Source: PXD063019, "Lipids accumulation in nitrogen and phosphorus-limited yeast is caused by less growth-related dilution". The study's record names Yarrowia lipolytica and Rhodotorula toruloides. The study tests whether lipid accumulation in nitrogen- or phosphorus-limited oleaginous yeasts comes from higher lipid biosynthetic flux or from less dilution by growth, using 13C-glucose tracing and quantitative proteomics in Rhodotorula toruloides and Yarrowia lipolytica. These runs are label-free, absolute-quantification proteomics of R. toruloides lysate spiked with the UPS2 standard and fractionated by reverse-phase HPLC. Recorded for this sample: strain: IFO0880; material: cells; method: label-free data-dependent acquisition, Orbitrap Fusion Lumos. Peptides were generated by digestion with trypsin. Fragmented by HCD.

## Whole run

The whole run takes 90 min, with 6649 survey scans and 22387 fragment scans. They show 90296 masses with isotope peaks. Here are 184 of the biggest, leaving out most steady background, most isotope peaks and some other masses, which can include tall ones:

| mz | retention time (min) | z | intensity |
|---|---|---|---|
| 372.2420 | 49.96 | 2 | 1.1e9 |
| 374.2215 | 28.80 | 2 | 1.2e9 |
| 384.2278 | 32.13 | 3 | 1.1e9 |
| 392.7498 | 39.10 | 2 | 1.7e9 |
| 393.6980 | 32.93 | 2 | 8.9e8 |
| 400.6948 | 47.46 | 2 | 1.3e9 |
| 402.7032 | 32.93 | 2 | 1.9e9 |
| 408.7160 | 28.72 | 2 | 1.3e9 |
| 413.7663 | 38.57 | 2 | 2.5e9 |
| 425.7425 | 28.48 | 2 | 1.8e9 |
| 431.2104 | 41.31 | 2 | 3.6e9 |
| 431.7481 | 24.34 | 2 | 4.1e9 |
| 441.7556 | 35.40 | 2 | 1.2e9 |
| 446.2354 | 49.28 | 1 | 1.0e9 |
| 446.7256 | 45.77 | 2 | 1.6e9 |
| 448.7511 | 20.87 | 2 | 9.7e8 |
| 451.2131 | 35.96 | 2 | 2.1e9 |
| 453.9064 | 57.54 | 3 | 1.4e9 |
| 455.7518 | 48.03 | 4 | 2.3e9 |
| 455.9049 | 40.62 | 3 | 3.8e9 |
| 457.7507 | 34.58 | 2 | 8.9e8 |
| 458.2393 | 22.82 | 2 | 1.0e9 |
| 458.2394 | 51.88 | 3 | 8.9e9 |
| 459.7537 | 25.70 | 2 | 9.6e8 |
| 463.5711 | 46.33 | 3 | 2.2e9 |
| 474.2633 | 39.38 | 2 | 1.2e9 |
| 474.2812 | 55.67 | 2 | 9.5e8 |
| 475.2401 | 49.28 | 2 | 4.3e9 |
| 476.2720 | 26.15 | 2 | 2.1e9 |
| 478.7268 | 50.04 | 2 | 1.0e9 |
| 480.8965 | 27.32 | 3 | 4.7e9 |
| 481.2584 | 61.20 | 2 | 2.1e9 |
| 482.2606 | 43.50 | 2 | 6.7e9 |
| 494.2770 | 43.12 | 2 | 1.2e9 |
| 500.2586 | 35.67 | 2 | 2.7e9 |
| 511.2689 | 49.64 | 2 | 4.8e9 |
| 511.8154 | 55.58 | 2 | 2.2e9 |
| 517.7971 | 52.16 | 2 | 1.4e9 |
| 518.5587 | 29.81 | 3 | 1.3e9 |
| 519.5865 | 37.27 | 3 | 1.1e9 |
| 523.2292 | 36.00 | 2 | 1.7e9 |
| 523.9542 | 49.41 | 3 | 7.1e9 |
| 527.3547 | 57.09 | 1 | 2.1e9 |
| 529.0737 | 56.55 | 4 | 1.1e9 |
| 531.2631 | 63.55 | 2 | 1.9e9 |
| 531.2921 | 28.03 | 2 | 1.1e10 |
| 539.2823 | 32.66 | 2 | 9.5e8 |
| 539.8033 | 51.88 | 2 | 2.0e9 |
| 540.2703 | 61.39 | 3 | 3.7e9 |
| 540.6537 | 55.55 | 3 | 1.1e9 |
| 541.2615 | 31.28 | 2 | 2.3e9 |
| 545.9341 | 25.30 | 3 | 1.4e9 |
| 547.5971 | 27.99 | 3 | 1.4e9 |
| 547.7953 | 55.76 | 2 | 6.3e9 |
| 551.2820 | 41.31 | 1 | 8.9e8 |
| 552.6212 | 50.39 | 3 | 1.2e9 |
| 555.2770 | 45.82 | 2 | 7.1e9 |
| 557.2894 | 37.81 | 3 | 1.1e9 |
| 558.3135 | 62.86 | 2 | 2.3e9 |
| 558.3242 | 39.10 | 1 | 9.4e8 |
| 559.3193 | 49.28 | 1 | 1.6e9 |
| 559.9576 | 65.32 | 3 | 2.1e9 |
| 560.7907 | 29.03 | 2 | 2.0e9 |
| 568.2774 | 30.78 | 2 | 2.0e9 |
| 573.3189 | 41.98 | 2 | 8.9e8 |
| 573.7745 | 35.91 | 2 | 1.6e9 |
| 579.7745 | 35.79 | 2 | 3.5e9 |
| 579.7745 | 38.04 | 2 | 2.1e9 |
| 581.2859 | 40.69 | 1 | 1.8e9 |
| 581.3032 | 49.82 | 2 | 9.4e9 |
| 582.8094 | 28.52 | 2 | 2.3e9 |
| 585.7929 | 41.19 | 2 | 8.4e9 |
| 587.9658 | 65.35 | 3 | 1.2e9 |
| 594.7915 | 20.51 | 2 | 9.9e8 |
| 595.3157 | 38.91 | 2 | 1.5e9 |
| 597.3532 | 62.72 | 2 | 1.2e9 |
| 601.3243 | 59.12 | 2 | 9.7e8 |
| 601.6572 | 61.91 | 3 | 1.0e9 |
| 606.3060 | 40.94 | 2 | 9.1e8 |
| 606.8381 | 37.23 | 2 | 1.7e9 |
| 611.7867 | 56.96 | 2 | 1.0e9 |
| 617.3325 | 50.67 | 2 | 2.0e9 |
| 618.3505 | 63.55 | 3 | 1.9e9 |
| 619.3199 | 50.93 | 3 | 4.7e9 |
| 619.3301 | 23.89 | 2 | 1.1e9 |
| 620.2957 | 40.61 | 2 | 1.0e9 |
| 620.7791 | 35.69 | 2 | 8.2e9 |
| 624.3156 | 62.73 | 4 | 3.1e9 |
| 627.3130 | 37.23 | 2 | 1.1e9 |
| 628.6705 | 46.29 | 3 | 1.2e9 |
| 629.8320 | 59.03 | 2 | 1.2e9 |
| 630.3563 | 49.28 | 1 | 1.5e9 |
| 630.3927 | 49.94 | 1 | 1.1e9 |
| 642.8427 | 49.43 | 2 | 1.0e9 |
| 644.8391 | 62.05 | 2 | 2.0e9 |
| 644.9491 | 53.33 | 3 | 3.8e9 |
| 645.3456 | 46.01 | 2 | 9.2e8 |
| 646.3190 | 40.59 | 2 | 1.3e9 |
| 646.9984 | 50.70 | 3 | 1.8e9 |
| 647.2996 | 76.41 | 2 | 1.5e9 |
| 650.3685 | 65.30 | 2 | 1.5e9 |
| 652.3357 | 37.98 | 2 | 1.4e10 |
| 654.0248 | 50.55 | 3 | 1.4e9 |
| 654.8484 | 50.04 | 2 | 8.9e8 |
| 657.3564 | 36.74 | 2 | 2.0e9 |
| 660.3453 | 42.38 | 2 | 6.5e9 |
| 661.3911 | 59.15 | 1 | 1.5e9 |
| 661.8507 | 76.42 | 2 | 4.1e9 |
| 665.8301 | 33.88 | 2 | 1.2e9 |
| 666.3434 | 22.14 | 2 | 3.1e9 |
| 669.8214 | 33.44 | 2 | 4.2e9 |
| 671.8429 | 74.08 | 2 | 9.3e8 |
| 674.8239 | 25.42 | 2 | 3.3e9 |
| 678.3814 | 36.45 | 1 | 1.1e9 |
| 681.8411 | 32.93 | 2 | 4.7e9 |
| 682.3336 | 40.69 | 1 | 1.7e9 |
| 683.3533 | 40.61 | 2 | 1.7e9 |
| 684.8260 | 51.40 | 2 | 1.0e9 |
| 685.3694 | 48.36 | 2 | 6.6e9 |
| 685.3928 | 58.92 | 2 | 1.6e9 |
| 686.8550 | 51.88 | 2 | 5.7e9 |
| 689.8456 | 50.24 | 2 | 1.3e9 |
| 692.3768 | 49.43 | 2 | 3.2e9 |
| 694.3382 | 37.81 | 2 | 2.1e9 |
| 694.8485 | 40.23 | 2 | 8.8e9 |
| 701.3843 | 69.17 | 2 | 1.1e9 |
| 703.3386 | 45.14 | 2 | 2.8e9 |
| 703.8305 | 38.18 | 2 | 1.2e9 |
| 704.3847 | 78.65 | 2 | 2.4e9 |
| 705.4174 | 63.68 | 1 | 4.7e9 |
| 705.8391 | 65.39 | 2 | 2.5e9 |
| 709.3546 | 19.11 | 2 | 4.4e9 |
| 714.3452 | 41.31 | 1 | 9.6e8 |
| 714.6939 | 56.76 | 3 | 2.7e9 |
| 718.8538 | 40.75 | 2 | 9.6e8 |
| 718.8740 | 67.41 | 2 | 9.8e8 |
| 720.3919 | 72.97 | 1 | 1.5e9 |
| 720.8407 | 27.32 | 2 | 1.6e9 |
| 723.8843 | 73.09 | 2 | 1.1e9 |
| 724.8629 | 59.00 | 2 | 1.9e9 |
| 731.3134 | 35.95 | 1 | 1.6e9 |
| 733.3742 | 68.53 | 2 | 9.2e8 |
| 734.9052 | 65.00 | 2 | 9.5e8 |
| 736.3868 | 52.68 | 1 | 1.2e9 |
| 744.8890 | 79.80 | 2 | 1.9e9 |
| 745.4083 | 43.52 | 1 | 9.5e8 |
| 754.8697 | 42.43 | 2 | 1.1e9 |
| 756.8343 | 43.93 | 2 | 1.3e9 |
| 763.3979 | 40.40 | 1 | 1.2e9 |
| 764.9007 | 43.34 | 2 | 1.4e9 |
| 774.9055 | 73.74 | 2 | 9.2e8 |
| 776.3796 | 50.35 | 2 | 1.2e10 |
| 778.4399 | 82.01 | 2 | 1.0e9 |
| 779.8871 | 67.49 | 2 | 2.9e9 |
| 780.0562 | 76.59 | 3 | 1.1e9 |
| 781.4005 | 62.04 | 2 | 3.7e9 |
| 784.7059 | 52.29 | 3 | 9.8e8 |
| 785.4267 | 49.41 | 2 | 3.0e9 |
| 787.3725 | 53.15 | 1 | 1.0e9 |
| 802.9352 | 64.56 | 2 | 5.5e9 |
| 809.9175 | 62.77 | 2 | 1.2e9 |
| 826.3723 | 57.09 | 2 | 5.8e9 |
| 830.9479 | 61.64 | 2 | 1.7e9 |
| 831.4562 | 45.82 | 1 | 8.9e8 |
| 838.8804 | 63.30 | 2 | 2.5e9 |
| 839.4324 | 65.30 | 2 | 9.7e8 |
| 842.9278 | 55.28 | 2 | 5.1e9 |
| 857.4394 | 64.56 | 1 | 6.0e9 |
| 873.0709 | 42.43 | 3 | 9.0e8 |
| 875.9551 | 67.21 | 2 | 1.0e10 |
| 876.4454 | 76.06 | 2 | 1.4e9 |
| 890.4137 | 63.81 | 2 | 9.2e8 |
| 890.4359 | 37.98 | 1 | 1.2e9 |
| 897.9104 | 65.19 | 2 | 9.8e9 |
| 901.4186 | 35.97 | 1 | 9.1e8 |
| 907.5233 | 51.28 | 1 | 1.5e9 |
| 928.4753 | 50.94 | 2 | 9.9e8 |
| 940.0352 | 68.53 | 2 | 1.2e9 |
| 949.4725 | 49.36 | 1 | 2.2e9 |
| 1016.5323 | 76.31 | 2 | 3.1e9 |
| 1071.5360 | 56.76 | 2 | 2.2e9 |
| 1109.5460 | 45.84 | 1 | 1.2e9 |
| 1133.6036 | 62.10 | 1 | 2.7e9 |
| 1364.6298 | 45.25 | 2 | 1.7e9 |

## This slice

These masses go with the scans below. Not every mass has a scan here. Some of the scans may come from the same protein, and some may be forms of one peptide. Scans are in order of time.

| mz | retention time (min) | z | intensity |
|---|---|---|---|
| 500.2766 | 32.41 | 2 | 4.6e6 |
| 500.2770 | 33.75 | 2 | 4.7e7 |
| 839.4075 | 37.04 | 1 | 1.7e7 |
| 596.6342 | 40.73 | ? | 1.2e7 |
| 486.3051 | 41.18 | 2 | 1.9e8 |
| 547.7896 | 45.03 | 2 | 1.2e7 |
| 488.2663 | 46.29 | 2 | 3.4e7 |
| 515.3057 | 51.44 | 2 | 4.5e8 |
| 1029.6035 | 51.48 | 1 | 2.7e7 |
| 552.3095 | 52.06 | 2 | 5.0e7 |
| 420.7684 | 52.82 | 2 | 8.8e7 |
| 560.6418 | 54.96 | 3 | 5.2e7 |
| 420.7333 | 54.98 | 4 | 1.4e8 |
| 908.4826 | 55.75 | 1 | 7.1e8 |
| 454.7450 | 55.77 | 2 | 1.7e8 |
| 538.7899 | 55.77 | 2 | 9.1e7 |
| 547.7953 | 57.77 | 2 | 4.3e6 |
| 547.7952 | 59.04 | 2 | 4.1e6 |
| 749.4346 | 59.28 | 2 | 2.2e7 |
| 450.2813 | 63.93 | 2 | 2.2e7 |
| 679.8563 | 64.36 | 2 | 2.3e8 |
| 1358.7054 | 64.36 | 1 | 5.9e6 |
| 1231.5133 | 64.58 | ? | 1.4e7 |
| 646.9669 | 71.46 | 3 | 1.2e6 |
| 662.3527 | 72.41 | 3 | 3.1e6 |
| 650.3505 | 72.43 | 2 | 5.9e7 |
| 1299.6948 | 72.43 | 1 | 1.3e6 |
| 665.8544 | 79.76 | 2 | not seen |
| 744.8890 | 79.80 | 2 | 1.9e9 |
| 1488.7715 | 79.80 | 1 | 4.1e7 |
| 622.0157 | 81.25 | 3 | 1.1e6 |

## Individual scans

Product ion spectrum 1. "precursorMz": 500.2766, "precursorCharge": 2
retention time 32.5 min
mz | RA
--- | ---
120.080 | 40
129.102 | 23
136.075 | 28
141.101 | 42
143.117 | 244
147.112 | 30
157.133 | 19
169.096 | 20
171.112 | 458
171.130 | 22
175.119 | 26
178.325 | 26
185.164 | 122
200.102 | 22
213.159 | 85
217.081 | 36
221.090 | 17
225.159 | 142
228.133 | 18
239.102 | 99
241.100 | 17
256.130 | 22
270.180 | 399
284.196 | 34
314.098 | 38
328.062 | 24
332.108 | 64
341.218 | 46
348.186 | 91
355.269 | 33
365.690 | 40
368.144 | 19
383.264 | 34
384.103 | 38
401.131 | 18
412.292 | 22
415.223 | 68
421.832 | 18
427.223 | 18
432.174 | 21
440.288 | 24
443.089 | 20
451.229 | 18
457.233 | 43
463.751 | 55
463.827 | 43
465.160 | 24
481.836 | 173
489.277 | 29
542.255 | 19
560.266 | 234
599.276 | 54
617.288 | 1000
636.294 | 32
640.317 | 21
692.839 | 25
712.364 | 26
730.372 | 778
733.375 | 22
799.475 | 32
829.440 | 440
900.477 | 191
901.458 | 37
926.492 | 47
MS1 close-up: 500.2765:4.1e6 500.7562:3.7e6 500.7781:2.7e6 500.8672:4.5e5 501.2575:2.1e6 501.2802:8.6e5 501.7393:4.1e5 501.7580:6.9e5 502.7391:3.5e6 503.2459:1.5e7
Shortlist:
1. VAVLGPN[Deamidated]GSGK | 0.98
From: Elongation factor 3 (FGENESH: predicted gene_12.28, A0A0K3CMT4)
Fragment annotation: y1-H2O 129.102; a2 143.117; y1 147.112; b2 171.112; VL-CO internal 185.164; VL internal 213.159; b3 270.180; AVL internal 284.196; AVLG internal 341.218; y4 348.186; a4 355.269; y8++ 365.690; b4 383.264; a5 412.292; y9++ 415.223; b5 440.288; y6-H2O 542.255; y6 560.266; y7-H2O 599.276; y7 617.288; y8-H2O 712.364; y8 730.372; y9 829.440; y10 900.477

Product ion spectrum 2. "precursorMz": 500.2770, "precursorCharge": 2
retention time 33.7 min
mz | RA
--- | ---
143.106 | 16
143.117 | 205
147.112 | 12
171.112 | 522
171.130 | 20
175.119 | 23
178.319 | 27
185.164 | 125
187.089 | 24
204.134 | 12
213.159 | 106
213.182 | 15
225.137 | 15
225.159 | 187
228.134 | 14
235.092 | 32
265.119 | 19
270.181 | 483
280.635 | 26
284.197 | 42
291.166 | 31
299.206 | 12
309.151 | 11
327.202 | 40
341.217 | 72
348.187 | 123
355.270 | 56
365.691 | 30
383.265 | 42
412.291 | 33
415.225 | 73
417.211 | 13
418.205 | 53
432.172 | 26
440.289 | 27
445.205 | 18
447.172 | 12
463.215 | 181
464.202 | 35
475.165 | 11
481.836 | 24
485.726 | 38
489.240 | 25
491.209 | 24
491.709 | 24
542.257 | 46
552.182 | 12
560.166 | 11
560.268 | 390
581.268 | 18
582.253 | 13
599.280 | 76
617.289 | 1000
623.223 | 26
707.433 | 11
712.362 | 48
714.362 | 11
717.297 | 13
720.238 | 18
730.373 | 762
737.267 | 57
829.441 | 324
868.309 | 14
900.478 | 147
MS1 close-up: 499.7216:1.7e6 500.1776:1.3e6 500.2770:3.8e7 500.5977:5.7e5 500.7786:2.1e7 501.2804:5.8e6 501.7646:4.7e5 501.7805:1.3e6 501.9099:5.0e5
The same precursor as scan 1. The peaks in common include scan 1's y4, y6, y7, y8, y8++, y9, y9++ and y10.
Shortlist:
1. VAVLGPN[Deamidated]GSGK | 0.99
From: Elongation factor 3 (FGENESH: predicted gene_12.28, A0A0K3CMT4)
Fragment annotation: a2 143.117; y1 147.112; b2 171.112; VL-CO internal 185.164; y2 204.134; VL internal 213.159; b3 270.181; y6++ 280.635; AVL internal 284.197; y3 291.166; y7++ 309.151; AVLG internal 341.217; y4 348.187; a4 355.270; y8++ 365.691; b4 383.265; a5 412.291; y9++ 415.225; b5 440.289; y5-H2O 445.205; y5 463.215; y6-H2O 542.257; y6 560.268; y7-H2O 599.280; y7 617.289; y8-H2O 712.362; y8 730.373; y9 829.441; y10 900.478

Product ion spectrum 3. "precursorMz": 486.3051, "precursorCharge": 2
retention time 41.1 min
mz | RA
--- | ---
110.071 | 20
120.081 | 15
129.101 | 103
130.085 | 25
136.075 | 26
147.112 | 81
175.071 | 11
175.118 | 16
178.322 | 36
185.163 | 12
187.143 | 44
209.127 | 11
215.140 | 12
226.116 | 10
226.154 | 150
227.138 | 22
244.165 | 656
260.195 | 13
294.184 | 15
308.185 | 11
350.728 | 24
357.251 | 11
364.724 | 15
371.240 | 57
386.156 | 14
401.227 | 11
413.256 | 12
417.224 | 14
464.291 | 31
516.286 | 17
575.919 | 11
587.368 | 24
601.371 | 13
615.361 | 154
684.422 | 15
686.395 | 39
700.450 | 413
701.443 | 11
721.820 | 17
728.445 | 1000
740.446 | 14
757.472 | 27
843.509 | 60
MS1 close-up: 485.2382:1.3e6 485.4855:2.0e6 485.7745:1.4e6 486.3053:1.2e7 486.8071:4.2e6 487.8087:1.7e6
Shortlist:
1. TIRPFIPK | 0.98
From: Elongation factor 3 (FGENESH: predicted gene_12.28, A0A0K3CMT4)
Fragment annotation: imm(F) 120.081; y1-H2O 129.101; y1-NH3 130.085; y1 147.112; a2 187.143; b2 215.140; y2-H2O 226.154; y2-NH3 227.138; y2 244.165; b5++ 308.185; y3 357.251; b6++ 364.724; b3 371.240; RPF internal 401.227; b7++ 413.256; a5 587.368; y5 601.371; b5 615.361; a6 700.450; b6 728.445; y6-NH3 740.446; y6 757.472

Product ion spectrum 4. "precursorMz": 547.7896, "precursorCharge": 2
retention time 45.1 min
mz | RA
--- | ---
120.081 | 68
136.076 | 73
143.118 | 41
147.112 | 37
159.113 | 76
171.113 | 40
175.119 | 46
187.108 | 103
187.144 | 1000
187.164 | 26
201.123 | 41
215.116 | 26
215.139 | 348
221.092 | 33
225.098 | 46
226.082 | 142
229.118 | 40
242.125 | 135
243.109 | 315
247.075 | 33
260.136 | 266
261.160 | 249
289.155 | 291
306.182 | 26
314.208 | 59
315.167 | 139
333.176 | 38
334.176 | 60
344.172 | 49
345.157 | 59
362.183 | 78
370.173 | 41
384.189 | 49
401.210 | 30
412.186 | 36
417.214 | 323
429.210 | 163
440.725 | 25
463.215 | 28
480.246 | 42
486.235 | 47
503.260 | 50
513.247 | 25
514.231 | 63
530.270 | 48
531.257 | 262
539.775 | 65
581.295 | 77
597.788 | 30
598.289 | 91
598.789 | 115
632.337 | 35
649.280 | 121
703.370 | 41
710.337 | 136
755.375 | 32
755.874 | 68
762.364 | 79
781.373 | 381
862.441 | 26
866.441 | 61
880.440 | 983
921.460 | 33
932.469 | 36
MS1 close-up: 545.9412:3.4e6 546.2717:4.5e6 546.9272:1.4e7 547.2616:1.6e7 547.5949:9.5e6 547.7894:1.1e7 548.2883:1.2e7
Shortlist:
1. TIVAETFADK | 0.99
From: Elongation factor 3 (FGENESH: predicted gene_12.28, A0A0K3CMT4)
Fragment annotation: imm(F) 120.081; VA-CO internal 143.118; y1 147.112; VA internal 171.113; a2 187.144; b2 215.139; b3 314.208; y3-H2O 315.167; y3 333.176; y8++ 440.725; y4-NH3 463.215; y4 480.246; y5 581.295; y6 710.337; y7 781.373; y8 880.440

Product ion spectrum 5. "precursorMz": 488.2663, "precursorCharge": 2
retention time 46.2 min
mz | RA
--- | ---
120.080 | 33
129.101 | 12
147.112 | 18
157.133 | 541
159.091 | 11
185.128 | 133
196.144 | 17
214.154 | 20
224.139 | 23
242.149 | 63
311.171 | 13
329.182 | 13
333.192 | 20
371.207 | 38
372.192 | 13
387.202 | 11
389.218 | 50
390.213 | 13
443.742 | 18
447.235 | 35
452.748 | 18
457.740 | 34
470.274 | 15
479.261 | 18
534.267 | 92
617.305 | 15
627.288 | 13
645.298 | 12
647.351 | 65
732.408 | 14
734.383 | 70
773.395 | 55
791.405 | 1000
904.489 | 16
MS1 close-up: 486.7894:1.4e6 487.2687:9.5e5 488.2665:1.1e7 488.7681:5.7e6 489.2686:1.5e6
Shortlist:
1. AIGSLSGGWK | 0.99
From: Elongation factor 3 (FGENESH: predicted gene_12.28, A0A0K3CMT4)
Fragment annotation: y1-H2O 129.101; y1 147.112; a2 157.133; imm(W) 159.091; b2 185.128; a3 214.154; b3-H2O 224.139; b3 242.149; b4-H2O 311.171; b4 329.182; y2 333.192; y8-H2O++ 387.202; y3 390.213; y9-H2O++ 443.742; y4 447.235; y9++ 452.748; precursor-H2O++ 479.261; y5 534.267; y6 647.351; y7 734.383; y8-H2O 773.395; y8 791.405; y9 904.489

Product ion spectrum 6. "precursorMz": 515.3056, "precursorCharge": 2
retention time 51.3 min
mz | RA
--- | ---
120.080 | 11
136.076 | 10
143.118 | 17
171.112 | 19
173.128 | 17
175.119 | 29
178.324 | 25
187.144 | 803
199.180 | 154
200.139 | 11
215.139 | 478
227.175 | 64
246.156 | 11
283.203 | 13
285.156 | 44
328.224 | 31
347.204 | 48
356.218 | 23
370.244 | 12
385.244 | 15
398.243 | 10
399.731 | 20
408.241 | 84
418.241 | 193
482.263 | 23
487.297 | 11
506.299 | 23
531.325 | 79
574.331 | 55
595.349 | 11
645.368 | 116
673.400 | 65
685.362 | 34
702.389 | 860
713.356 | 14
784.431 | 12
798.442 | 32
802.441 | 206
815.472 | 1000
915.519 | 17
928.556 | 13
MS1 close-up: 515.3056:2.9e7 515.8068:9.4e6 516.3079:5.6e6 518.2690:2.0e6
Shortlist:
1. TLIGNLATAR | 0.99
From: Elongation factor 3 (FGENESH: predicted gene_12.28, A0A0K3CMT4)
Fragment annotation: IG-CO internal 143.118; IG internal 171.112; y1 175.119; a2 187.144; LI-CO internal 199.180; b2 215.139; LI internal 227.175; y2 246.156; IGN internal 285.156; b3 328.224; y3 347.204; b4 385.244; LIGN internal 398.243; y8-NH3++ 399.731; y8++ 408.241; y4 418.241; b5-NH3 482.263; precursor-H2O++ 506.299; y5 531.325; b6-NH3 595.349; y6 645.368; y7-NH3 685.362; y7 702.389; y8-NH3 798.442; y8 815.472; y9 928.556

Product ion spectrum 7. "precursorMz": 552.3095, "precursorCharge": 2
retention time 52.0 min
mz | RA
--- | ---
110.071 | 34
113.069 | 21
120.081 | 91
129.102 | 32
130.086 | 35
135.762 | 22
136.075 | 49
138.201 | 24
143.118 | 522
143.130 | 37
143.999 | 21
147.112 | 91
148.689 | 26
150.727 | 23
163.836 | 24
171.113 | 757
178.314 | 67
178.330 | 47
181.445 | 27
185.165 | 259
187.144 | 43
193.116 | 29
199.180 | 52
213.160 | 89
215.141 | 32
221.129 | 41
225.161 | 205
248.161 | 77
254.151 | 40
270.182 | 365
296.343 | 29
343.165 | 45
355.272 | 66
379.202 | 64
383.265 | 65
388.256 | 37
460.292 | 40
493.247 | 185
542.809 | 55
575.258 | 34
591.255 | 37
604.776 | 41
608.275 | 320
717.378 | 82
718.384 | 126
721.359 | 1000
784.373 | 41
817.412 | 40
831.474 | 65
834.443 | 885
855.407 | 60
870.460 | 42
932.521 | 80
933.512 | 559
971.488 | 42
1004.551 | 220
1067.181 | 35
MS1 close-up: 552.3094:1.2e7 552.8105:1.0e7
Shortlist:
1. VAVIIDNMTK | 0.99
From: Elongation factor 3 (FGENESH: predicted gene_12.28, A0A0K3CMT4)
Fragment annotation: y1-H2O 129.102; y1-NH3 130.086; a2 143.118; y1 147.112; b2 171.113; VI-CO internal 185.165; VI internal 213.160; y2 248.161; b3 270.182; IDN internal 343.165; a4 355.272; y3 379.202; b4 383.265; y4 493.247; y5-NH3 591.255; y5 608.275; y6 721.359; y7-NH3 817.412; y7 834.443; y8 933.512; y9 1004.551

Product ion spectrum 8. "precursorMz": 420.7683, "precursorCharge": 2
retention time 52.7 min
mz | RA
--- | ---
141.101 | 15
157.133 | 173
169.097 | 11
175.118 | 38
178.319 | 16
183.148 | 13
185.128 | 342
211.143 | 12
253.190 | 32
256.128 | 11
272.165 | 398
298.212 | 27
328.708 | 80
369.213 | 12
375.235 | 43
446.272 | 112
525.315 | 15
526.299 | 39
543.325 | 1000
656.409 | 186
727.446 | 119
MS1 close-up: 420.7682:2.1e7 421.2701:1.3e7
Shortlist:
1. LALPASLR | 0.50
2. LALPASIR | 0.50
The I/L forms fit the peaks equally well.
From: Elongation factor 3 (FGENESH: predicted gene_12.28, A0A0K3CMT4)
Fragment annotation for the leading candidate: PA-CO internal 141.101; a2 157.133; PA internal 169.097; y1 175.118; LP-CO internal 183.148; b2 185.128; LP internal 211.143; PAS internal 256.128; y5++ 272.165; b3 298.212; y6++ 328.708; LPAS internal 369.213; y3 375.235; y4 446.272; y5-H2O 525.315; y5-NH3 526.299; y5 543.325; y6 656.409; y7 727.446

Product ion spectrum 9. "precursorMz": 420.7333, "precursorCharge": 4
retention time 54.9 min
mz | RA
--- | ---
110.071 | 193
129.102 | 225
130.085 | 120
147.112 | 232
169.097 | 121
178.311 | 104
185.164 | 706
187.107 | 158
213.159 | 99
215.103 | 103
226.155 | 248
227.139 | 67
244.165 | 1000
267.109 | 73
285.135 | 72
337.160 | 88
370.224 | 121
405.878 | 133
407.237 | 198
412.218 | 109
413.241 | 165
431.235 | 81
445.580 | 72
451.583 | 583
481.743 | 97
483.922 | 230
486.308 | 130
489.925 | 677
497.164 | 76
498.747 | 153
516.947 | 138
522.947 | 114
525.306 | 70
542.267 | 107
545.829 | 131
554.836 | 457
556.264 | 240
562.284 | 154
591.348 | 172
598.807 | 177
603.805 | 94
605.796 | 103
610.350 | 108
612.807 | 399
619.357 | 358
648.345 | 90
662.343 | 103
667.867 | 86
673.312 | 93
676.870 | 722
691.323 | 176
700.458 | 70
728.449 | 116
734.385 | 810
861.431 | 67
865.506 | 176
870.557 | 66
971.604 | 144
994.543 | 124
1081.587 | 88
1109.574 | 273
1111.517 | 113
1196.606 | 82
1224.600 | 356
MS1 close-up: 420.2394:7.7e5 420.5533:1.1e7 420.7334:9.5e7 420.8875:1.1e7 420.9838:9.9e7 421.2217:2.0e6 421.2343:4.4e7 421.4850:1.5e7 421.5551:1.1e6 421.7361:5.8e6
Against scan 3, the neutral mass is about 708.31 Da heavier. The peaks in common include that scan's y1 and y2. Moved by the same mass, divided by the ion's charge: scan 3's b5++ to 662.343 (b11++ here).
Shortlist:
1. LVDN[Deamidated]EHTIRPFIPK | 0.98
From: Elongation factor 3 (FGENESH: predicted gene_12.28, A0A0K3CMT4)
Fragment annotation: imm(H) 110.071; y1-H2O 129.102; y1-NH3 130.085; y1 147.112; a2 185.164; VD-CO internal 187.107; b2 213.159; VD internal 215.103; y2-H2O 226.155; y2-NH3 227.139; y2 244.165; EH internal 267.109; y9+++ 370.224; y10+++ 413.241; y11+++ 451.583; y8++ 486.308; y12+++ 489.925; DN[Deamidated]EH internal 497.164; y13+++ 522.947; y9-H2O++ 545.829; y9++ 554.836; y10-H2O++ 610.350; y10++ 619.357; b11++ 662.343; y11-H2O++ 667.867; y11++ 676.870; y12++ 734.385; y7 870.557; y8 971.604

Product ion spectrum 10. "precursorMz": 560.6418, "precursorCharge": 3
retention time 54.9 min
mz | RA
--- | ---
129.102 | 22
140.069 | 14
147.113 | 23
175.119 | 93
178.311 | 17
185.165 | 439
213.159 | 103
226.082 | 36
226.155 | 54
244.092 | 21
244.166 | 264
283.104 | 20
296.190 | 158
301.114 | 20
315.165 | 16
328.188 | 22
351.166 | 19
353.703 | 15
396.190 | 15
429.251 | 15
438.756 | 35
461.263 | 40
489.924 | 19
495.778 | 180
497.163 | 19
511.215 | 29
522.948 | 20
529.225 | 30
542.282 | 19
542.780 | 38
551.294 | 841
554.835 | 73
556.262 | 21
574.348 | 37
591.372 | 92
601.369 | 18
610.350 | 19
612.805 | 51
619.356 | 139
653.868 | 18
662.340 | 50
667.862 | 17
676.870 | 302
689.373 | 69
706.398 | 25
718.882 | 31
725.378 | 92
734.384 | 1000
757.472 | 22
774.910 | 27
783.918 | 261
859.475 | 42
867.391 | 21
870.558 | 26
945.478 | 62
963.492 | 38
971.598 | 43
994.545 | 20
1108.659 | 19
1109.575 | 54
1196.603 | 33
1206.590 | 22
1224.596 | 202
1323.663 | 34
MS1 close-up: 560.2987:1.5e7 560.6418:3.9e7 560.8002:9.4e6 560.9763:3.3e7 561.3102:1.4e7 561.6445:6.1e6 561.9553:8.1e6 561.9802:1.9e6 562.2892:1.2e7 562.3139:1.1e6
Same neutral mass as scan 9, at another charge and at about the same time. Recurring here: that scan's y7, y8, y9++, y10++, y11++, y12++, y12+++ and y13+++.
Shortlist:
1. LVDN[Deamidated]EHTIRPFIPK | 0.99
From: Elongation factor 3 (FGENESH: predicted gene_12.28, A0A0K3CMT4)
Fragment annotation: y1-H2O 129.102; y1 147.113; a2 185.165; b2 213.159; y2-H2O 226.155; y2 244.166; b3 328.188; y12+++ 489.924; DN[Deamidated]EH internal 497.163; y13+++ 522.948; y9++ 554.835; y5 601.369; y10-H2O++ 610.350; y10++ 619.356; b11++ 662.340; y11-H2O++ 667.862; y11++ 676.870; b12++ 718.882; y12-H2O++ 725.378; y12++ 734.384; y6 757.472; y13-H2O++ 774.910; y13++ 783.918; y7 870.558; y8 971.598; y9 1108.659; b11 1323.663

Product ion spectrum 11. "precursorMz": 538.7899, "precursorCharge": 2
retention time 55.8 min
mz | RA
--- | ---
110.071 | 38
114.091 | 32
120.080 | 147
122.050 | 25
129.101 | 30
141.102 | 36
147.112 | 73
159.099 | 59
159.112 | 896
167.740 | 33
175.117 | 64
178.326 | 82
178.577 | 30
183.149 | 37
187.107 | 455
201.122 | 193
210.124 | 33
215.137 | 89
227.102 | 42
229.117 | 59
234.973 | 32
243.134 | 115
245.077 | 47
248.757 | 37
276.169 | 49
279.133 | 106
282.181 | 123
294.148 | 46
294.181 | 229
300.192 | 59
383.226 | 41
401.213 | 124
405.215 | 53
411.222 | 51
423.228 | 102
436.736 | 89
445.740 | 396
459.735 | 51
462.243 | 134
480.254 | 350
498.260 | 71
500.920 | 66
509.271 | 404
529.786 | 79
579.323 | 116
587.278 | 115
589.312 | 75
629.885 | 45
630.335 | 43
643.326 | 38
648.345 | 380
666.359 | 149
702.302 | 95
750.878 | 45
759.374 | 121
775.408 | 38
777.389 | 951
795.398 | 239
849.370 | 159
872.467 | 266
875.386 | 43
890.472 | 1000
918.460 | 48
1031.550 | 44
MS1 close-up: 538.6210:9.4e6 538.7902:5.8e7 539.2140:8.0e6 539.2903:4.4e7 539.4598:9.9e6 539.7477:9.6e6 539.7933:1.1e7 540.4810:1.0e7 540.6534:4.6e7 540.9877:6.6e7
Shortlist:
1. SVLES[Dehydrated]VGFTR | 0.85
From: Elongation factor 3 (FGENESH: predicted gene_12.28, A0A0K3CMT4)
Fragment annotation: imm(F) 120.080; a2 159.112; y1 175.117; b2 187.107; LE-CO internal 215.137; LE internal 243.134; y2 276.169; b3-H2O 282.181; b3 300.192; VGFT internal 405.215; b4-H2O 411.222; y3 423.228; y8-H2O++ 436.736; y8++ 445.740; y4-H2O 462.243; y4 480.254; b5 498.260; precursor-H2O++ 529.786; y5 579.323; y6-H2O 630.335; y6 648.345; y7-H2O 759.374; y7 777.389; y8-H2O 872.467; y8 890.472

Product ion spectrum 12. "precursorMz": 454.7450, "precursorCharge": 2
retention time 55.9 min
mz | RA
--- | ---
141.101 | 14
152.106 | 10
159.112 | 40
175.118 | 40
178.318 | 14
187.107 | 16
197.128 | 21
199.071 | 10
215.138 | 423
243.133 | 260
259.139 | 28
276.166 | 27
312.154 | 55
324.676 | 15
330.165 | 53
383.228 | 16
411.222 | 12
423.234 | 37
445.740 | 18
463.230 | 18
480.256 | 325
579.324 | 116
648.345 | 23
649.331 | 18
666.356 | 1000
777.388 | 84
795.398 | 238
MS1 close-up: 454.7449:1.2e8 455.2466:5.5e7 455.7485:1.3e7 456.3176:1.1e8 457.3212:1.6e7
Against scan 11, this peptide measures about 168.09 Da lighter. The two peak together, so the shorter may have broken off the longer in the ion source. Shared peaks include scan 11's y1, y2, y3, y4 and y5. Moved by the same mass: scan 11's b5 to 330.165 (b3 here).
Shortlist:
1. LESVGFTR | 0.99
From: Elongation factor 3 (FGENESH: predicted gene_12.28, A0A0K3CMT4)
Fragment annotation: SV-CO internal 159.112; y1 175.118; SV internal 187.107; a2 215.138; b2 243.133; y2-NH3 259.139; y2 276.166; b3-H2O 312.154; y6-H2O++ 324.676; b3 330.165; b4-H2O 411.222; y3 423.234; precursor-H2O++ 445.740; y4-NH3 463.230; y4 480.256; y5 579.324; y6-H2O 648.345; y6-NH3 649.331; y6 666.356; y7-H2O 777.388; y7 795.398

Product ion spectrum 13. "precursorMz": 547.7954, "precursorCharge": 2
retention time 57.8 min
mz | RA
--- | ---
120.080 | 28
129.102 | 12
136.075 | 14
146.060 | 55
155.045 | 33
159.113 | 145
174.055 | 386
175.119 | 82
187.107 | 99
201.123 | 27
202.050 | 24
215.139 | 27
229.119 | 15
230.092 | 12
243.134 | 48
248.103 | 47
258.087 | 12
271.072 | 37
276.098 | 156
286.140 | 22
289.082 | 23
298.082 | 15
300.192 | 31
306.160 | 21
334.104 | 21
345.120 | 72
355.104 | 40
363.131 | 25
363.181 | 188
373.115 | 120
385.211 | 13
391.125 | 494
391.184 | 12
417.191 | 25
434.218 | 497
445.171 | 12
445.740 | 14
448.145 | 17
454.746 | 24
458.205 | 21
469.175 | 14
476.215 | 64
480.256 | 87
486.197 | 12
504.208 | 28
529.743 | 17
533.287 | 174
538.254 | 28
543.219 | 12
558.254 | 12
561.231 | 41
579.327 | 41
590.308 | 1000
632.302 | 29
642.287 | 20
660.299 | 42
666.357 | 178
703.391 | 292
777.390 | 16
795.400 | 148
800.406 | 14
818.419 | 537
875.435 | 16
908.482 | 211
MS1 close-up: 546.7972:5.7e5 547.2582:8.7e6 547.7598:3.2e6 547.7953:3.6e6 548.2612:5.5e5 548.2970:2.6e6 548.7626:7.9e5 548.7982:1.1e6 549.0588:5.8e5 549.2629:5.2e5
Relative to scan 11, the neutral mass is about 18.01 Da heavier. Shared peaks include that scan's b2, b3, y1, y4 and y5. Shifted by that mass, divided by the ion's charge: that scan's y6 to 666.357, y7 to 795.400, y8 to 908.482, y8++ to 454.746.
Shortlist:
1. SVLESVGFTR | 0.99
From: Elongation factor 3 (FGENESH: predicted gene_12.28, A0A0K3CMT4)
Fragment annotation: imm(F) 120.080; a2 159.113; y1 175.119; b2 187.107; b3 300.192; y8-H2O++ 445.740; y8++ 454.746; y4 480.256; y5 579.327; y6 666.357; y7-H2O 777.390; y7 795.400; y8 908.482

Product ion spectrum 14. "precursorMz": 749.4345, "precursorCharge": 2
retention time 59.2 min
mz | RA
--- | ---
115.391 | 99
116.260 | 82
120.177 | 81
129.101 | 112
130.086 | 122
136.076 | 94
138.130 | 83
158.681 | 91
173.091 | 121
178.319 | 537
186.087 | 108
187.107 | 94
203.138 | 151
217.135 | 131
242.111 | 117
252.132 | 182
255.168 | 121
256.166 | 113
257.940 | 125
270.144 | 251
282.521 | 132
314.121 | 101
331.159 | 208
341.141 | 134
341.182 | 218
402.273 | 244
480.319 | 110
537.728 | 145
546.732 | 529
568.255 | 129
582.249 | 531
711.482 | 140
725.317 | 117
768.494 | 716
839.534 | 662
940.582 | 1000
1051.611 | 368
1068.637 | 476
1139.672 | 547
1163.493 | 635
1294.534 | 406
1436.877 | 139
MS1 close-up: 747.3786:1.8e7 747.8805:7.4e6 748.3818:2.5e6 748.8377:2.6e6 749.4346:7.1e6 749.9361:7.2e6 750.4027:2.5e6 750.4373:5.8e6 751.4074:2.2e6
Shortlist:
1. VSTAAQTAGPLVAAIK | 0.99
From: Elongation factor 3 (FGENESH: predicted gene_12.28, A0A0K3CMT4)
Fragment annotation: y1-H2O 129.101; y1-NH3 130.086; TA internal 173.091; b2 187.107; AAI internal 256.166; b3-H2O 270.144; STAA internal 331.159; b4-H2O 341.182; y4 402.273; y7 711.482; y8 768.494; y9 839.534; y10 940.582; y11-NH3 1051.611; y11 1068.637; y12 1139.672

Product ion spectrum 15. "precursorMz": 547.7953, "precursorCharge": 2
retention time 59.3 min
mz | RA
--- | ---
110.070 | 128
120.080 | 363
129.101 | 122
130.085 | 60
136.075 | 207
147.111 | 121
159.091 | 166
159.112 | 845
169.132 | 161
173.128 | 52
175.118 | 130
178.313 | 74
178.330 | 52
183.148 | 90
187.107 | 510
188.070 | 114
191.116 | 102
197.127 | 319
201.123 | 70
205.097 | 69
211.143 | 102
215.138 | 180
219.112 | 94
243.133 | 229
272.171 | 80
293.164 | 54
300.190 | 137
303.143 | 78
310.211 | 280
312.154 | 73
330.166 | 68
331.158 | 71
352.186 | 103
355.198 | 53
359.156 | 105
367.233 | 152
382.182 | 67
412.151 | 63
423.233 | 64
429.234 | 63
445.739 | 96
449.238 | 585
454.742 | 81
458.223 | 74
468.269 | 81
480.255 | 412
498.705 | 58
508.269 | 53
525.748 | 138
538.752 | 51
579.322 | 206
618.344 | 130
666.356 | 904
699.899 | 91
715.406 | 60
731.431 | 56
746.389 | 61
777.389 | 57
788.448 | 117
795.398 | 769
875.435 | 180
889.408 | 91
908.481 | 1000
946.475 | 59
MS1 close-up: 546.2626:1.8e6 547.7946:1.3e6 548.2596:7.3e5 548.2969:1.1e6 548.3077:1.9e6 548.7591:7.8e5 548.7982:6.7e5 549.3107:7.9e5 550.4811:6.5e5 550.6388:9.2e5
The same precursor as scan 13. Recurring here: that scan's b3, y1, y4, y5, y6, y7, y8 and y8++.
Shortlist:
1. SVLESVGFTR | 0.99
From: Elongation factor 3 (FGENESH: predicted gene_12.28, A0A0K3CMT4)
Fragment annotation: imm(F) 120.080; a2 159.112; y1 175.118; b2 187.107; GF internal 205.097; LE-CO internal 215.138; LE internal 243.133; b3 300.190; LES-H2O internal 312.154; LES internal 330.166; y3 423.233; b4 429.234; y8-H2O++ 445.739; y8++ 454.742; y4 480.255; y5 579.322; y6 666.356; y7-H2O 777.389; y7 795.398; y8 908.481

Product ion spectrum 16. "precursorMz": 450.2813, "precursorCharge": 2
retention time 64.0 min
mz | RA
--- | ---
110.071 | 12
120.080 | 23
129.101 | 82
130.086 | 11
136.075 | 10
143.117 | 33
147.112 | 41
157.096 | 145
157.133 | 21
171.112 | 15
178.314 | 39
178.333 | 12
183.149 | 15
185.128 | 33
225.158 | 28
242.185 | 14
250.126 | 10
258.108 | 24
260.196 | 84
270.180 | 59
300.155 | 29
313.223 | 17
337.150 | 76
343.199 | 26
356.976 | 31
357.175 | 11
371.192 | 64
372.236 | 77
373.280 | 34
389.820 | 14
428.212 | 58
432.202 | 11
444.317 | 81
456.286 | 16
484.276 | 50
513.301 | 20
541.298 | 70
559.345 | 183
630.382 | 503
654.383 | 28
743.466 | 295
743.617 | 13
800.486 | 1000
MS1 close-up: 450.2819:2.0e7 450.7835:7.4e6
Shortlist:
1. VGLADAILK | 0.99
From: Elongation factor 3 (FGENESH: predicted gene_12.28, A0A0K3CMT4)
Fragment annotation: a2 129.101; y1-NH3 130.086; GL-CO internal 143.117; y1 147.112; b2 157.096; LA-CO internal 157.133; GL internal 171.112; LA internal 185.128; a3 242.185; ADA internal 258.108; y2 260.196; b3 270.180; LAD internal 300.155; GLAD internal 357.175; LADA internal 371.192; y7++ 372.236; y3 373.280; y4 444.317; y5 559.345; y6 630.382; y7 743.466; y8 800.486

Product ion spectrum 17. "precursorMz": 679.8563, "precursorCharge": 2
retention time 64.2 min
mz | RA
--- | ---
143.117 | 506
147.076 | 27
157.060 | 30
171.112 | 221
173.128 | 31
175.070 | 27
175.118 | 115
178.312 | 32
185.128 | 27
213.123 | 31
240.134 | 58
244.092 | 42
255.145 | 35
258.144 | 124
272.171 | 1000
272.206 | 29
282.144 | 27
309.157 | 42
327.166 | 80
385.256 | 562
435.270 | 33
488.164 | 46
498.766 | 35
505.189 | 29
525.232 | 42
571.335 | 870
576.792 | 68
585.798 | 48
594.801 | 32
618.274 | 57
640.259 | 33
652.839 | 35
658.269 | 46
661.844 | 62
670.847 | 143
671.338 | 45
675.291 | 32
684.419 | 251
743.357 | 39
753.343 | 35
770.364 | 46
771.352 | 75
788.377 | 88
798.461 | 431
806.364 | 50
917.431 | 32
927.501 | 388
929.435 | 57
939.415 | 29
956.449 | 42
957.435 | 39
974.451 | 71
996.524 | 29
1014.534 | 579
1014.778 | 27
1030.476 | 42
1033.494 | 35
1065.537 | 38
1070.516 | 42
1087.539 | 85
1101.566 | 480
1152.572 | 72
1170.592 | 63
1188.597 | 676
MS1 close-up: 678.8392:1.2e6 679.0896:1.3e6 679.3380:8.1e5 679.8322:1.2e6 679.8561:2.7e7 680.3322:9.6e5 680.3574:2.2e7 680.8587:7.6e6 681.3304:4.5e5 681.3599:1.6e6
Shortlist:
1. GLSSSENIWLPR | 0.99
From: Elongation factor 3 (FGENESH: predicted gene_12.28, A0A0K3CMT4)
Fragment annotation: a2 143.117; SS-CO internal 147.076; SS-H2O internal 157.060; b2 171.112; SS internal 175.070; y1 175.118; b3-H2O 240.134; EN internal 244.092; y2-NH3 255.145; b3 258.144; y2 272.171; b4-H2O 327.166; y3 385.256; y8-H2O++ 498.766; y4 571.335; y10-H2O++ 585.798; y10++ 594.801; b7-NH3 658.269; precursor-H2O++ 670.847; precursor-NH3++ 671.338; b7 675.291; y5 684.419; b8-H2O 770.364; b8-NH3 771.352; b8 788.377; y6 798.461; y7 927.501; b9-H2O 956.449; b9-NH3 957.435; b9 974.451; y8-H2O 996.524; y8 1014.534; b10-NH3 1070.516; b10 1087.539; y9 1101.566; y10-H2O 1170.592; y10 1188.597

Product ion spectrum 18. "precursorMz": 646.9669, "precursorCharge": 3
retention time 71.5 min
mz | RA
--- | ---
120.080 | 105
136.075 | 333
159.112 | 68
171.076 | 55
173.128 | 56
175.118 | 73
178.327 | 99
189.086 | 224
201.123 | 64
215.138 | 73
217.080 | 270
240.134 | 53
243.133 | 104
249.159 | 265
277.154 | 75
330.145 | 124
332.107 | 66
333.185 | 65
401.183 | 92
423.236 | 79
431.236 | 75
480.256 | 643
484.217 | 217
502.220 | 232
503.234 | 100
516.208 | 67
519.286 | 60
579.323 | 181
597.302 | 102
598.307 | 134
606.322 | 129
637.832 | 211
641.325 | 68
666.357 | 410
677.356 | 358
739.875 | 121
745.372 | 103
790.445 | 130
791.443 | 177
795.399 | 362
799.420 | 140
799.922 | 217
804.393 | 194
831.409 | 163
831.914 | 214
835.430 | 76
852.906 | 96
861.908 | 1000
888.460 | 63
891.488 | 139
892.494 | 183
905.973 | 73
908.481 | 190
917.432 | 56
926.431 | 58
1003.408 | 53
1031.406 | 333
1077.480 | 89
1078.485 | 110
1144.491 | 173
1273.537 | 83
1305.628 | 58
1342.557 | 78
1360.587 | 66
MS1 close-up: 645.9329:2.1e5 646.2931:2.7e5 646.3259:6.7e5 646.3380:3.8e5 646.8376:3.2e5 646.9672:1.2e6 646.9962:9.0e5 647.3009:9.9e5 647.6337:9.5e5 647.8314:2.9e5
Compared with scan 13, this peptide measures about 844.30 Da heavier. Recurring here: scan 13's y1, y4, y5, y6, y7 and y8. Moved by the same mass: scan 13's b2 to 1031.406 (b8 here), b3 to 1144.491 (b9 here).
Shortlist:
1. SEDEC[Nethylmaleimide]RSVLESVGFTR | 0.99
From: Elongation factor 3 (FGENESH: predicted gene_12.28, A0A0K3CMT4)
Fragment annotation: imm(F) 120.080; y1 175.118; a2 189.086; LE-CO internal 215.138; b2 217.080; LE internal 243.133; b3 332.107; y3 423.236; y4 480.256; b8++ 516.208; y5 579.323; y6 666.357; y12++ 739.875; y7 795.399; y13++ 804.393; y14-H2O++ 852.906; y14++ 861.908; y8 908.481; y15-H2O++ 917.432; y15++ 926.431; a8 1003.408; b8 1031.406; b9 1144.491; b10 1273.537; b11-H2O 1342.557

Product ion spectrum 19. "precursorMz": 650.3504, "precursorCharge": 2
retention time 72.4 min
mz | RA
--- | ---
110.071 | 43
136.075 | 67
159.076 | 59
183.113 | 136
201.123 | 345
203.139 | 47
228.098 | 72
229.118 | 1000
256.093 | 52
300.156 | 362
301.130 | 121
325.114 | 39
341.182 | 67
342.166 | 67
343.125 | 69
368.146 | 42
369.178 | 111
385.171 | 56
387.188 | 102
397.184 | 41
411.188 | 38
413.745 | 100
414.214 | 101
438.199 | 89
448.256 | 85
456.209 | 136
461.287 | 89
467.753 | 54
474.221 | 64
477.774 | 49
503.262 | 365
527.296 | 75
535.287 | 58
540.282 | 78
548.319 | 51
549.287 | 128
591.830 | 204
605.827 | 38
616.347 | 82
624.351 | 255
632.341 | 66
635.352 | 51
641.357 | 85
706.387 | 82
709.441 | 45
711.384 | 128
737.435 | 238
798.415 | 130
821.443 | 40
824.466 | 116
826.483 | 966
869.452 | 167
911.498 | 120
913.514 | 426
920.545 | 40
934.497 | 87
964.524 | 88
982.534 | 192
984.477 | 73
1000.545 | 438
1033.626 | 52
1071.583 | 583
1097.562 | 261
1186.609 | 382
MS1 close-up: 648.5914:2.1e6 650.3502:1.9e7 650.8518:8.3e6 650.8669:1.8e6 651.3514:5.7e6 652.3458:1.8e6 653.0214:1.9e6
Shortlist:
1. LDASSPLIHYIA | 0.99
From: Elongation factor 3 (FGENESH: predicted gene_12.28, A0A0K3CMT4)
Fragment annotation: imm(H) 110.071; imm(Y) 136.075; AS internal 159.076; a2 201.123; y2 203.139; b2 229.118; b3 300.156; HY internal 301.130; b4-H2O 369.178; b4 387.188; y7++ 413.745; IHY internal 414.214; y8-H2O++ 448.256; b5-H2O 456.209; PLIH internal 461.287; b9++ 467.753; b5 474.221; y4 503.262; y10-H2O++ 527.296; b10-H2O++ 540.282; b10++ 549.287; b11++ 605.827; y5 616.347; PLIHY internal 624.351; PLIHYI internal 737.435; y7 826.483; y8 913.514; b9 934.497; y9-H2O 982.534; y9 1000.545; y10 1071.583; b10 1097.562; y11 1186.609

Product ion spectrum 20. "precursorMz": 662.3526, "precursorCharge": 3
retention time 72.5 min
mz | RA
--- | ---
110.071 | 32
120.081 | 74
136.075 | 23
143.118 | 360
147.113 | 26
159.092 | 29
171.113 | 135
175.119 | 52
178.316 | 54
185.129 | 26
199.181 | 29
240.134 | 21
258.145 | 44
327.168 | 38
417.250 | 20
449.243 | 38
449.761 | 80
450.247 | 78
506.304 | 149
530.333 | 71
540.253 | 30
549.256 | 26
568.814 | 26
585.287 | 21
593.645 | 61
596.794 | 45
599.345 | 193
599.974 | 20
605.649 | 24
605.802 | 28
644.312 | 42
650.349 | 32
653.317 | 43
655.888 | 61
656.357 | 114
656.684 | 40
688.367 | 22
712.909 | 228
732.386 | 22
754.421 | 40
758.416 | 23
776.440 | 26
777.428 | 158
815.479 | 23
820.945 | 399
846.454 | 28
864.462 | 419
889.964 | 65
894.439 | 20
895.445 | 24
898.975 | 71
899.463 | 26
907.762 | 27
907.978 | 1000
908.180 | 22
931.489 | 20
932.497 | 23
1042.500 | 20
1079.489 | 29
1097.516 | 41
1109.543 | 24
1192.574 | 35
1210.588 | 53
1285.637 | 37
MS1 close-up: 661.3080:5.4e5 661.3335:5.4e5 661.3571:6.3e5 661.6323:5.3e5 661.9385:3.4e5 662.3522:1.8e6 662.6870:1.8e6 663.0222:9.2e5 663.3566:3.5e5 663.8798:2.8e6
Compared with scan 17, this peptide measures about 626.34 Da heavier. Shared peaks include that scan's b2, b3 and y1. Moved by the same mass, divided by the ion's charge: that scan's y10++ to 907.978 (y15++ here).
Shortlist:
1. GLSSSENIWLPRDELIR | 0.99
From: Elongation factor 3 (FGENESH: predicted gene_12.28, A0A0K3CMT4)
Fragment annotation: a2 143.118; imm(W) 159.092; b2 171.113; y1 175.119; b3-H2O 240.134; b3 258.145; b4-H2O 327.168; y7++ 449.761; y8++ 506.304; y4 530.333; y9++ 599.345; y10++ 655.888; precursor-H2O+++ 656.357; precursor-NH3+++ 656.684; y11++ 712.909; y12++ 777.428; y13++ 820.945; y14++ 864.462; y15-H2O++ 898.975; y15-NH3++ 899.463; y15++ 907.978

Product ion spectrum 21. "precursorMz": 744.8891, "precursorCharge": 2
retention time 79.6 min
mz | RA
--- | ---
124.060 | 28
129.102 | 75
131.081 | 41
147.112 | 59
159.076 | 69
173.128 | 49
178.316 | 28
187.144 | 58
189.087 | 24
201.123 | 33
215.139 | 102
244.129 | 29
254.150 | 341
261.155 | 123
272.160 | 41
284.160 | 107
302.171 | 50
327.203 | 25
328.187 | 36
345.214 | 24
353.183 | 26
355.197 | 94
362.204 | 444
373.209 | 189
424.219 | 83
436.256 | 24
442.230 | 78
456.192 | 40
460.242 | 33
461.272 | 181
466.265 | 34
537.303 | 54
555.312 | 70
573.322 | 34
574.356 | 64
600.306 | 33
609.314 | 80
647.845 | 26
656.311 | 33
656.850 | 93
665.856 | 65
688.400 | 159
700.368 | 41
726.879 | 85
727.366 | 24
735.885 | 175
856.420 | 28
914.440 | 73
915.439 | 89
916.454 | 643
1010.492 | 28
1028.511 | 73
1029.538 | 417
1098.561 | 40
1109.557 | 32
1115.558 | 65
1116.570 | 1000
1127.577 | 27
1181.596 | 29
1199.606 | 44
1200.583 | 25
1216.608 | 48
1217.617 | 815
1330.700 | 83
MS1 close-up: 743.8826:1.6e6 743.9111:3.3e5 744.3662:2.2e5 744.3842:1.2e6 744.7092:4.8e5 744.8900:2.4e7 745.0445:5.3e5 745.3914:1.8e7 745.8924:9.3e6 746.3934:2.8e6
Shortlist:
1. ASLTSLC[Nethylmaleimide]NLVTNK | 0.99
From: Elongation factor 3 (FGENESH: predicted gene_12.28, A0A0K3CMT4)
Fragment annotation: y1-H2O 129.102; a2 131.081; y1 147.112; b2 159.076; SL-CO internal 173.128; LT-CO internal 187.144; TS internal 189.087; SL internal 201.123; LT internal 215.139; y2-NH3 244.129; b3-H2O 254.150; y2 261.155; b3 272.160; SLT-H2O internal 284.160; SLT internal 302.171; NLV internal 327.203; a4 345.214; b4-H2O 355.197; y3 362.204; b4 373.209; b5-H2O 442.230; LC[Nethylmaleimide]N internal 456.192; b5 460.242; y4 461.272; b6-H2O 555.312; b6 573.322; y5 574.356; y10-H2O++ 600.306; y10++ 609.314; y11-H2O++ 656.850; y11++ 665.856; y6 688.400; y12-H2O++ 700.368; precursor-H2O++ 735.885; y7 916.454; b9-H2O 1010.492; b9 1028.511; y8 1029.538; y9-H2O 1098.561; b10-H2O 1109.557; y9 1116.570; b10 1127.577; y10-H2O 1199.606; y10-NH3 1200.583; y10 1217.617; y11 1330.700

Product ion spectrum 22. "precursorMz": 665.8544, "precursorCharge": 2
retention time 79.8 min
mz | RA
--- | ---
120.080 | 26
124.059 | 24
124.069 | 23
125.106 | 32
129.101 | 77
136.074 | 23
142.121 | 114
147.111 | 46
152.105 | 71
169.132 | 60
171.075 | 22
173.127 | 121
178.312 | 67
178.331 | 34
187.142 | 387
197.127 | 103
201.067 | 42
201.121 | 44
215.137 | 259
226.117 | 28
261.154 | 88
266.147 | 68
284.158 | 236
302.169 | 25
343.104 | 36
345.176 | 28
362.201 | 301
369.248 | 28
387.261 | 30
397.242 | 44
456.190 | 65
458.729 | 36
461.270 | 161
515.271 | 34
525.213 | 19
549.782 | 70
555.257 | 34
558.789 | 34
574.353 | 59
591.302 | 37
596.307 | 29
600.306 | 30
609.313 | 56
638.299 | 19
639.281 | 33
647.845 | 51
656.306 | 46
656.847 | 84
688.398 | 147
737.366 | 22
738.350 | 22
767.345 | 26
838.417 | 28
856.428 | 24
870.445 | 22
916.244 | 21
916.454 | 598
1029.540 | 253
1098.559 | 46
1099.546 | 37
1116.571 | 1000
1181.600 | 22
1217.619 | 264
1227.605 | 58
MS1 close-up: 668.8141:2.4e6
Against scan 21, the neutral mass is about 158.07 Da lighter. The peaks in common include scan 21's y4, y5, y6, y7, y8, y9, y10 and y10++. Shifted by that mass: that scan's b4 to 215.137 (b2 here), b5 to 302.169 (b3 here), b9 to 870.445 (b7 here).
Shortlist:
1. LTSLC[Nethylmaleimide]NLVTNK | 0.99
From: Elongation factor 3 (FGENESH: predicted gene_12.28, A0A0K3CMT4)
Fragment annotation: y1-H2O 129.101; y1 147.111; SL-CO internal 173.127; a2 187.142; b2-H2O 197.127; SL internal 201.121; b2 215.137; y2 261.154; b3-H2O 284.158; b3 302.169; C[Nethylmaleimide]N internal 343.104; y3-NH3 345.176; y3 362.201; b4-H2O 397.242; LC[Nethylmaleimide]N internal 456.190; y7++ 458.729; y4 461.270; y8++ 515.271; y9-H2O++ 549.782; C[Nethylmaleimide]NLV internal 555.257; y9++ 558.789; y5 574.353; y10-H2O++ 600.306; y10++ 609.313; precursor-H2O++ 656.847; y6 688.398; b7 870.445; y7 916.454; y8 1029.540; y9-H2O 1098.559; y9-NH3 1099.546; y9 1116.571; y10 1217.619

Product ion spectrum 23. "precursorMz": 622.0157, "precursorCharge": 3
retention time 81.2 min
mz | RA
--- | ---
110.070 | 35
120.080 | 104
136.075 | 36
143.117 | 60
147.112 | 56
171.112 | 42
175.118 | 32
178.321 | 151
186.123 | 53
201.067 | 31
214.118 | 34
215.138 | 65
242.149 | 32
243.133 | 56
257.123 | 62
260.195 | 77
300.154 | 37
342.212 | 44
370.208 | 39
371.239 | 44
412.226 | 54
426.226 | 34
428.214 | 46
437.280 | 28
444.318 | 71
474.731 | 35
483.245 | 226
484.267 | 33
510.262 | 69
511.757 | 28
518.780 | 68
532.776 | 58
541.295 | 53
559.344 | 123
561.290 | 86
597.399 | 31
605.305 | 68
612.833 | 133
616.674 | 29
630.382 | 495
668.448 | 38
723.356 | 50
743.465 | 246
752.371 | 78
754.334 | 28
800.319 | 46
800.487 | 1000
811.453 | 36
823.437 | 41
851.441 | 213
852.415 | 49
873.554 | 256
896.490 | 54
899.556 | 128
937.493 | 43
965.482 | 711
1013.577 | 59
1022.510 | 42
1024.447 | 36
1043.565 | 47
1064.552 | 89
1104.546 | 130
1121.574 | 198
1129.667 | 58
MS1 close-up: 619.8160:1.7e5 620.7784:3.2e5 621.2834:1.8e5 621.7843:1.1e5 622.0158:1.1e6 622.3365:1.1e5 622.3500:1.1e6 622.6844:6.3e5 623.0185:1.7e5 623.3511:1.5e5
Against scan 16, the neutral mass is about 964.48 Da heavier. Recurring here: that scan's y1, y2, y4, y5, y6, y7 and y8. Shifted by that mass: that scan's b2 to 1121.574 (b11 here).
Shortlist:
1. LEGPHAFVNVGLADAILK | 0.99
From: Elongation factor 3 (FGENESH: predicted gene_12.28, A0A0K3CMT4)
Fragment annotation: imm(H) 110.070; imm(F) 120.080; GL-CO internal 143.117; y1 147.112; GL internal 171.112; VN-CO internal 186.123; VN internal 214.118; a2 215.138; GLA internal 242.149; b2 243.133; y2 260.195; b3 300.154; VNVG internal 370.208; b8++ 426.226; y4 444.318; b9-NH3++ 474.731; b9++ 483.245; b10++ 532.776; y5 559.344; b11++ 561.290; b6 605.305; y6 630.382; y7 743.465; b7 752.371; y8 800.487; y16++ 811.453; b8 851.441; y9 899.556; a9 937.493; b9 965.482; b10 1064.552; b11-NH3 1104.546; b11 1121.574

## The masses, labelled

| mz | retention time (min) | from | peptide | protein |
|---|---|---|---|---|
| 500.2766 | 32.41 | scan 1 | VAVLGPN[Deamidated]GSGK | Elongation factor 3 (A0A0K3CMT4) |
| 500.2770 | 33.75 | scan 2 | VAVLGPN[Deamidated]GSGK | Elongation factor 3 (A0A0K3CMT4) |
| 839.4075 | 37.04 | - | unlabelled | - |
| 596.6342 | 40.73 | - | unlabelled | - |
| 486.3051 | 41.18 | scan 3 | TIRPFIPK | Elongation factor 3 (A0A0K3CMT4) |
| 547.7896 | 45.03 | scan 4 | TIVAETFADK | Elongation factor 3 (A0A0K3CMT4) |
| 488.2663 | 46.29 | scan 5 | AIGSLSGGWK | Elongation factor 3 (A0A0K3CMT4) |
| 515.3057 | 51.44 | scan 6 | TLIGNLATAR | Elongation factor 3 (A0A0K3CMT4) |
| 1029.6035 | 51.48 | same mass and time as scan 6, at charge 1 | TLIGNLATAR | Elongation factor 3 (A0A0K3CMT4) |
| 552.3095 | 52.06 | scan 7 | VAVIIDNMTK | Elongation factor 3 (A0A0K3CMT4) |
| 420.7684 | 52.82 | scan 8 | LALPASLR (I or L uncertain) | Elongation factor 3 (A0A0K3CMT4) |
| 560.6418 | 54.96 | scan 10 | LVDN[Deamidated]EHTIRPFIPK | Elongation factor 3 (A0A0K3CMT4) |
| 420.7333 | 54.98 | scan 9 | LVDN[Deamidated]EHTIRPFIPK | Elongation factor 3 (A0A0K3CMT4) |
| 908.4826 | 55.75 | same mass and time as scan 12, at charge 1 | LESVGFTR | Elongation factor 3 (A0A0K3CMT4) |
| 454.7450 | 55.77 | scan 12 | LESVGFTR | Elongation factor 3 (A0A0K3CMT4) |
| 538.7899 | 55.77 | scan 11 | SVLES[Dehydrated]VGFTR | Elongation factor 3 (A0A0K3CMT4) |
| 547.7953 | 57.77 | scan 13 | SVLESVGFTR | Elongation factor 3 (A0A0K3CMT4) |
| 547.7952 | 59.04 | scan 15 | SVLESVGFTR | Elongation factor 3 (A0A0K3CMT4) |
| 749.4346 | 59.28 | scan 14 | VSTAAQTAGPLVAAIK | Elongation factor 3 (A0A0K3CMT4) |
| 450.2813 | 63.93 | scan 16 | VGLADAILK | Elongation factor 3 (A0A0K3CMT4) |
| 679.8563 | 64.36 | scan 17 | GLSSSENIWLPR | Elongation factor 3 (A0A0K3CMT4) |
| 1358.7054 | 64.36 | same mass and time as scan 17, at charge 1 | GLSSSENIWLPR | Elongation factor 3 (A0A0K3CMT4) |
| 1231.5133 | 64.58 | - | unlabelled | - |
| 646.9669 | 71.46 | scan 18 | SEDEC[Nethylmaleimide]RSVLESVGFTR | Elongation factor 3 (A0A0K3CMT4) |
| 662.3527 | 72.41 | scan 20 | GLSSSENIWLPRDELIR | Elongation factor 3 (A0A0K3CMT4) |
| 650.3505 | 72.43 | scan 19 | LDASSPLIHYIA | Elongation factor 3 (A0A0K3CMT4) |
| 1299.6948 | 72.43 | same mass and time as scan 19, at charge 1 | LDASSPLIHYIA | Elongation factor 3 (A0A0K3CMT4) |
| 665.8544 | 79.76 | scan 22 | LTSLC[Nethylmaleimide]NLVTNK | Elongation factor 3 (A0A0K3CMT4) |
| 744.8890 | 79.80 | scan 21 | ASLTSLC[Nethylmaleimide]NLVTNK | Elongation factor 3 (A0A0K3CMT4) |
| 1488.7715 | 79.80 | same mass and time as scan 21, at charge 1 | ASLTSLC[Nethylmaleimide]NLVTNK | Elongation factor 3 (A0A0K3CMT4) |
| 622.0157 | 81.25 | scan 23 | LEGPHAFVNVGLADAILK | Elongation factor 3 (A0A0K3CMT4) |

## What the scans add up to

- Scans 1, 2, 3, 4, 5, 6, 7, 8, 9, 10, 11, 12, 13, 14, 15, 16, 17, 18, 19, 20, 21, 22 and 23: 19 peptides of Elongation factor 3 (FGENESH: predicted gene_12.28, A0A0K3CMT4). These scans cover residues 62-79, 120-129, 219-231, 294-317, 363-378, 386-407, 424-431, 556-571, 577-586, 736-746 and 860-876 of its 1073 residues.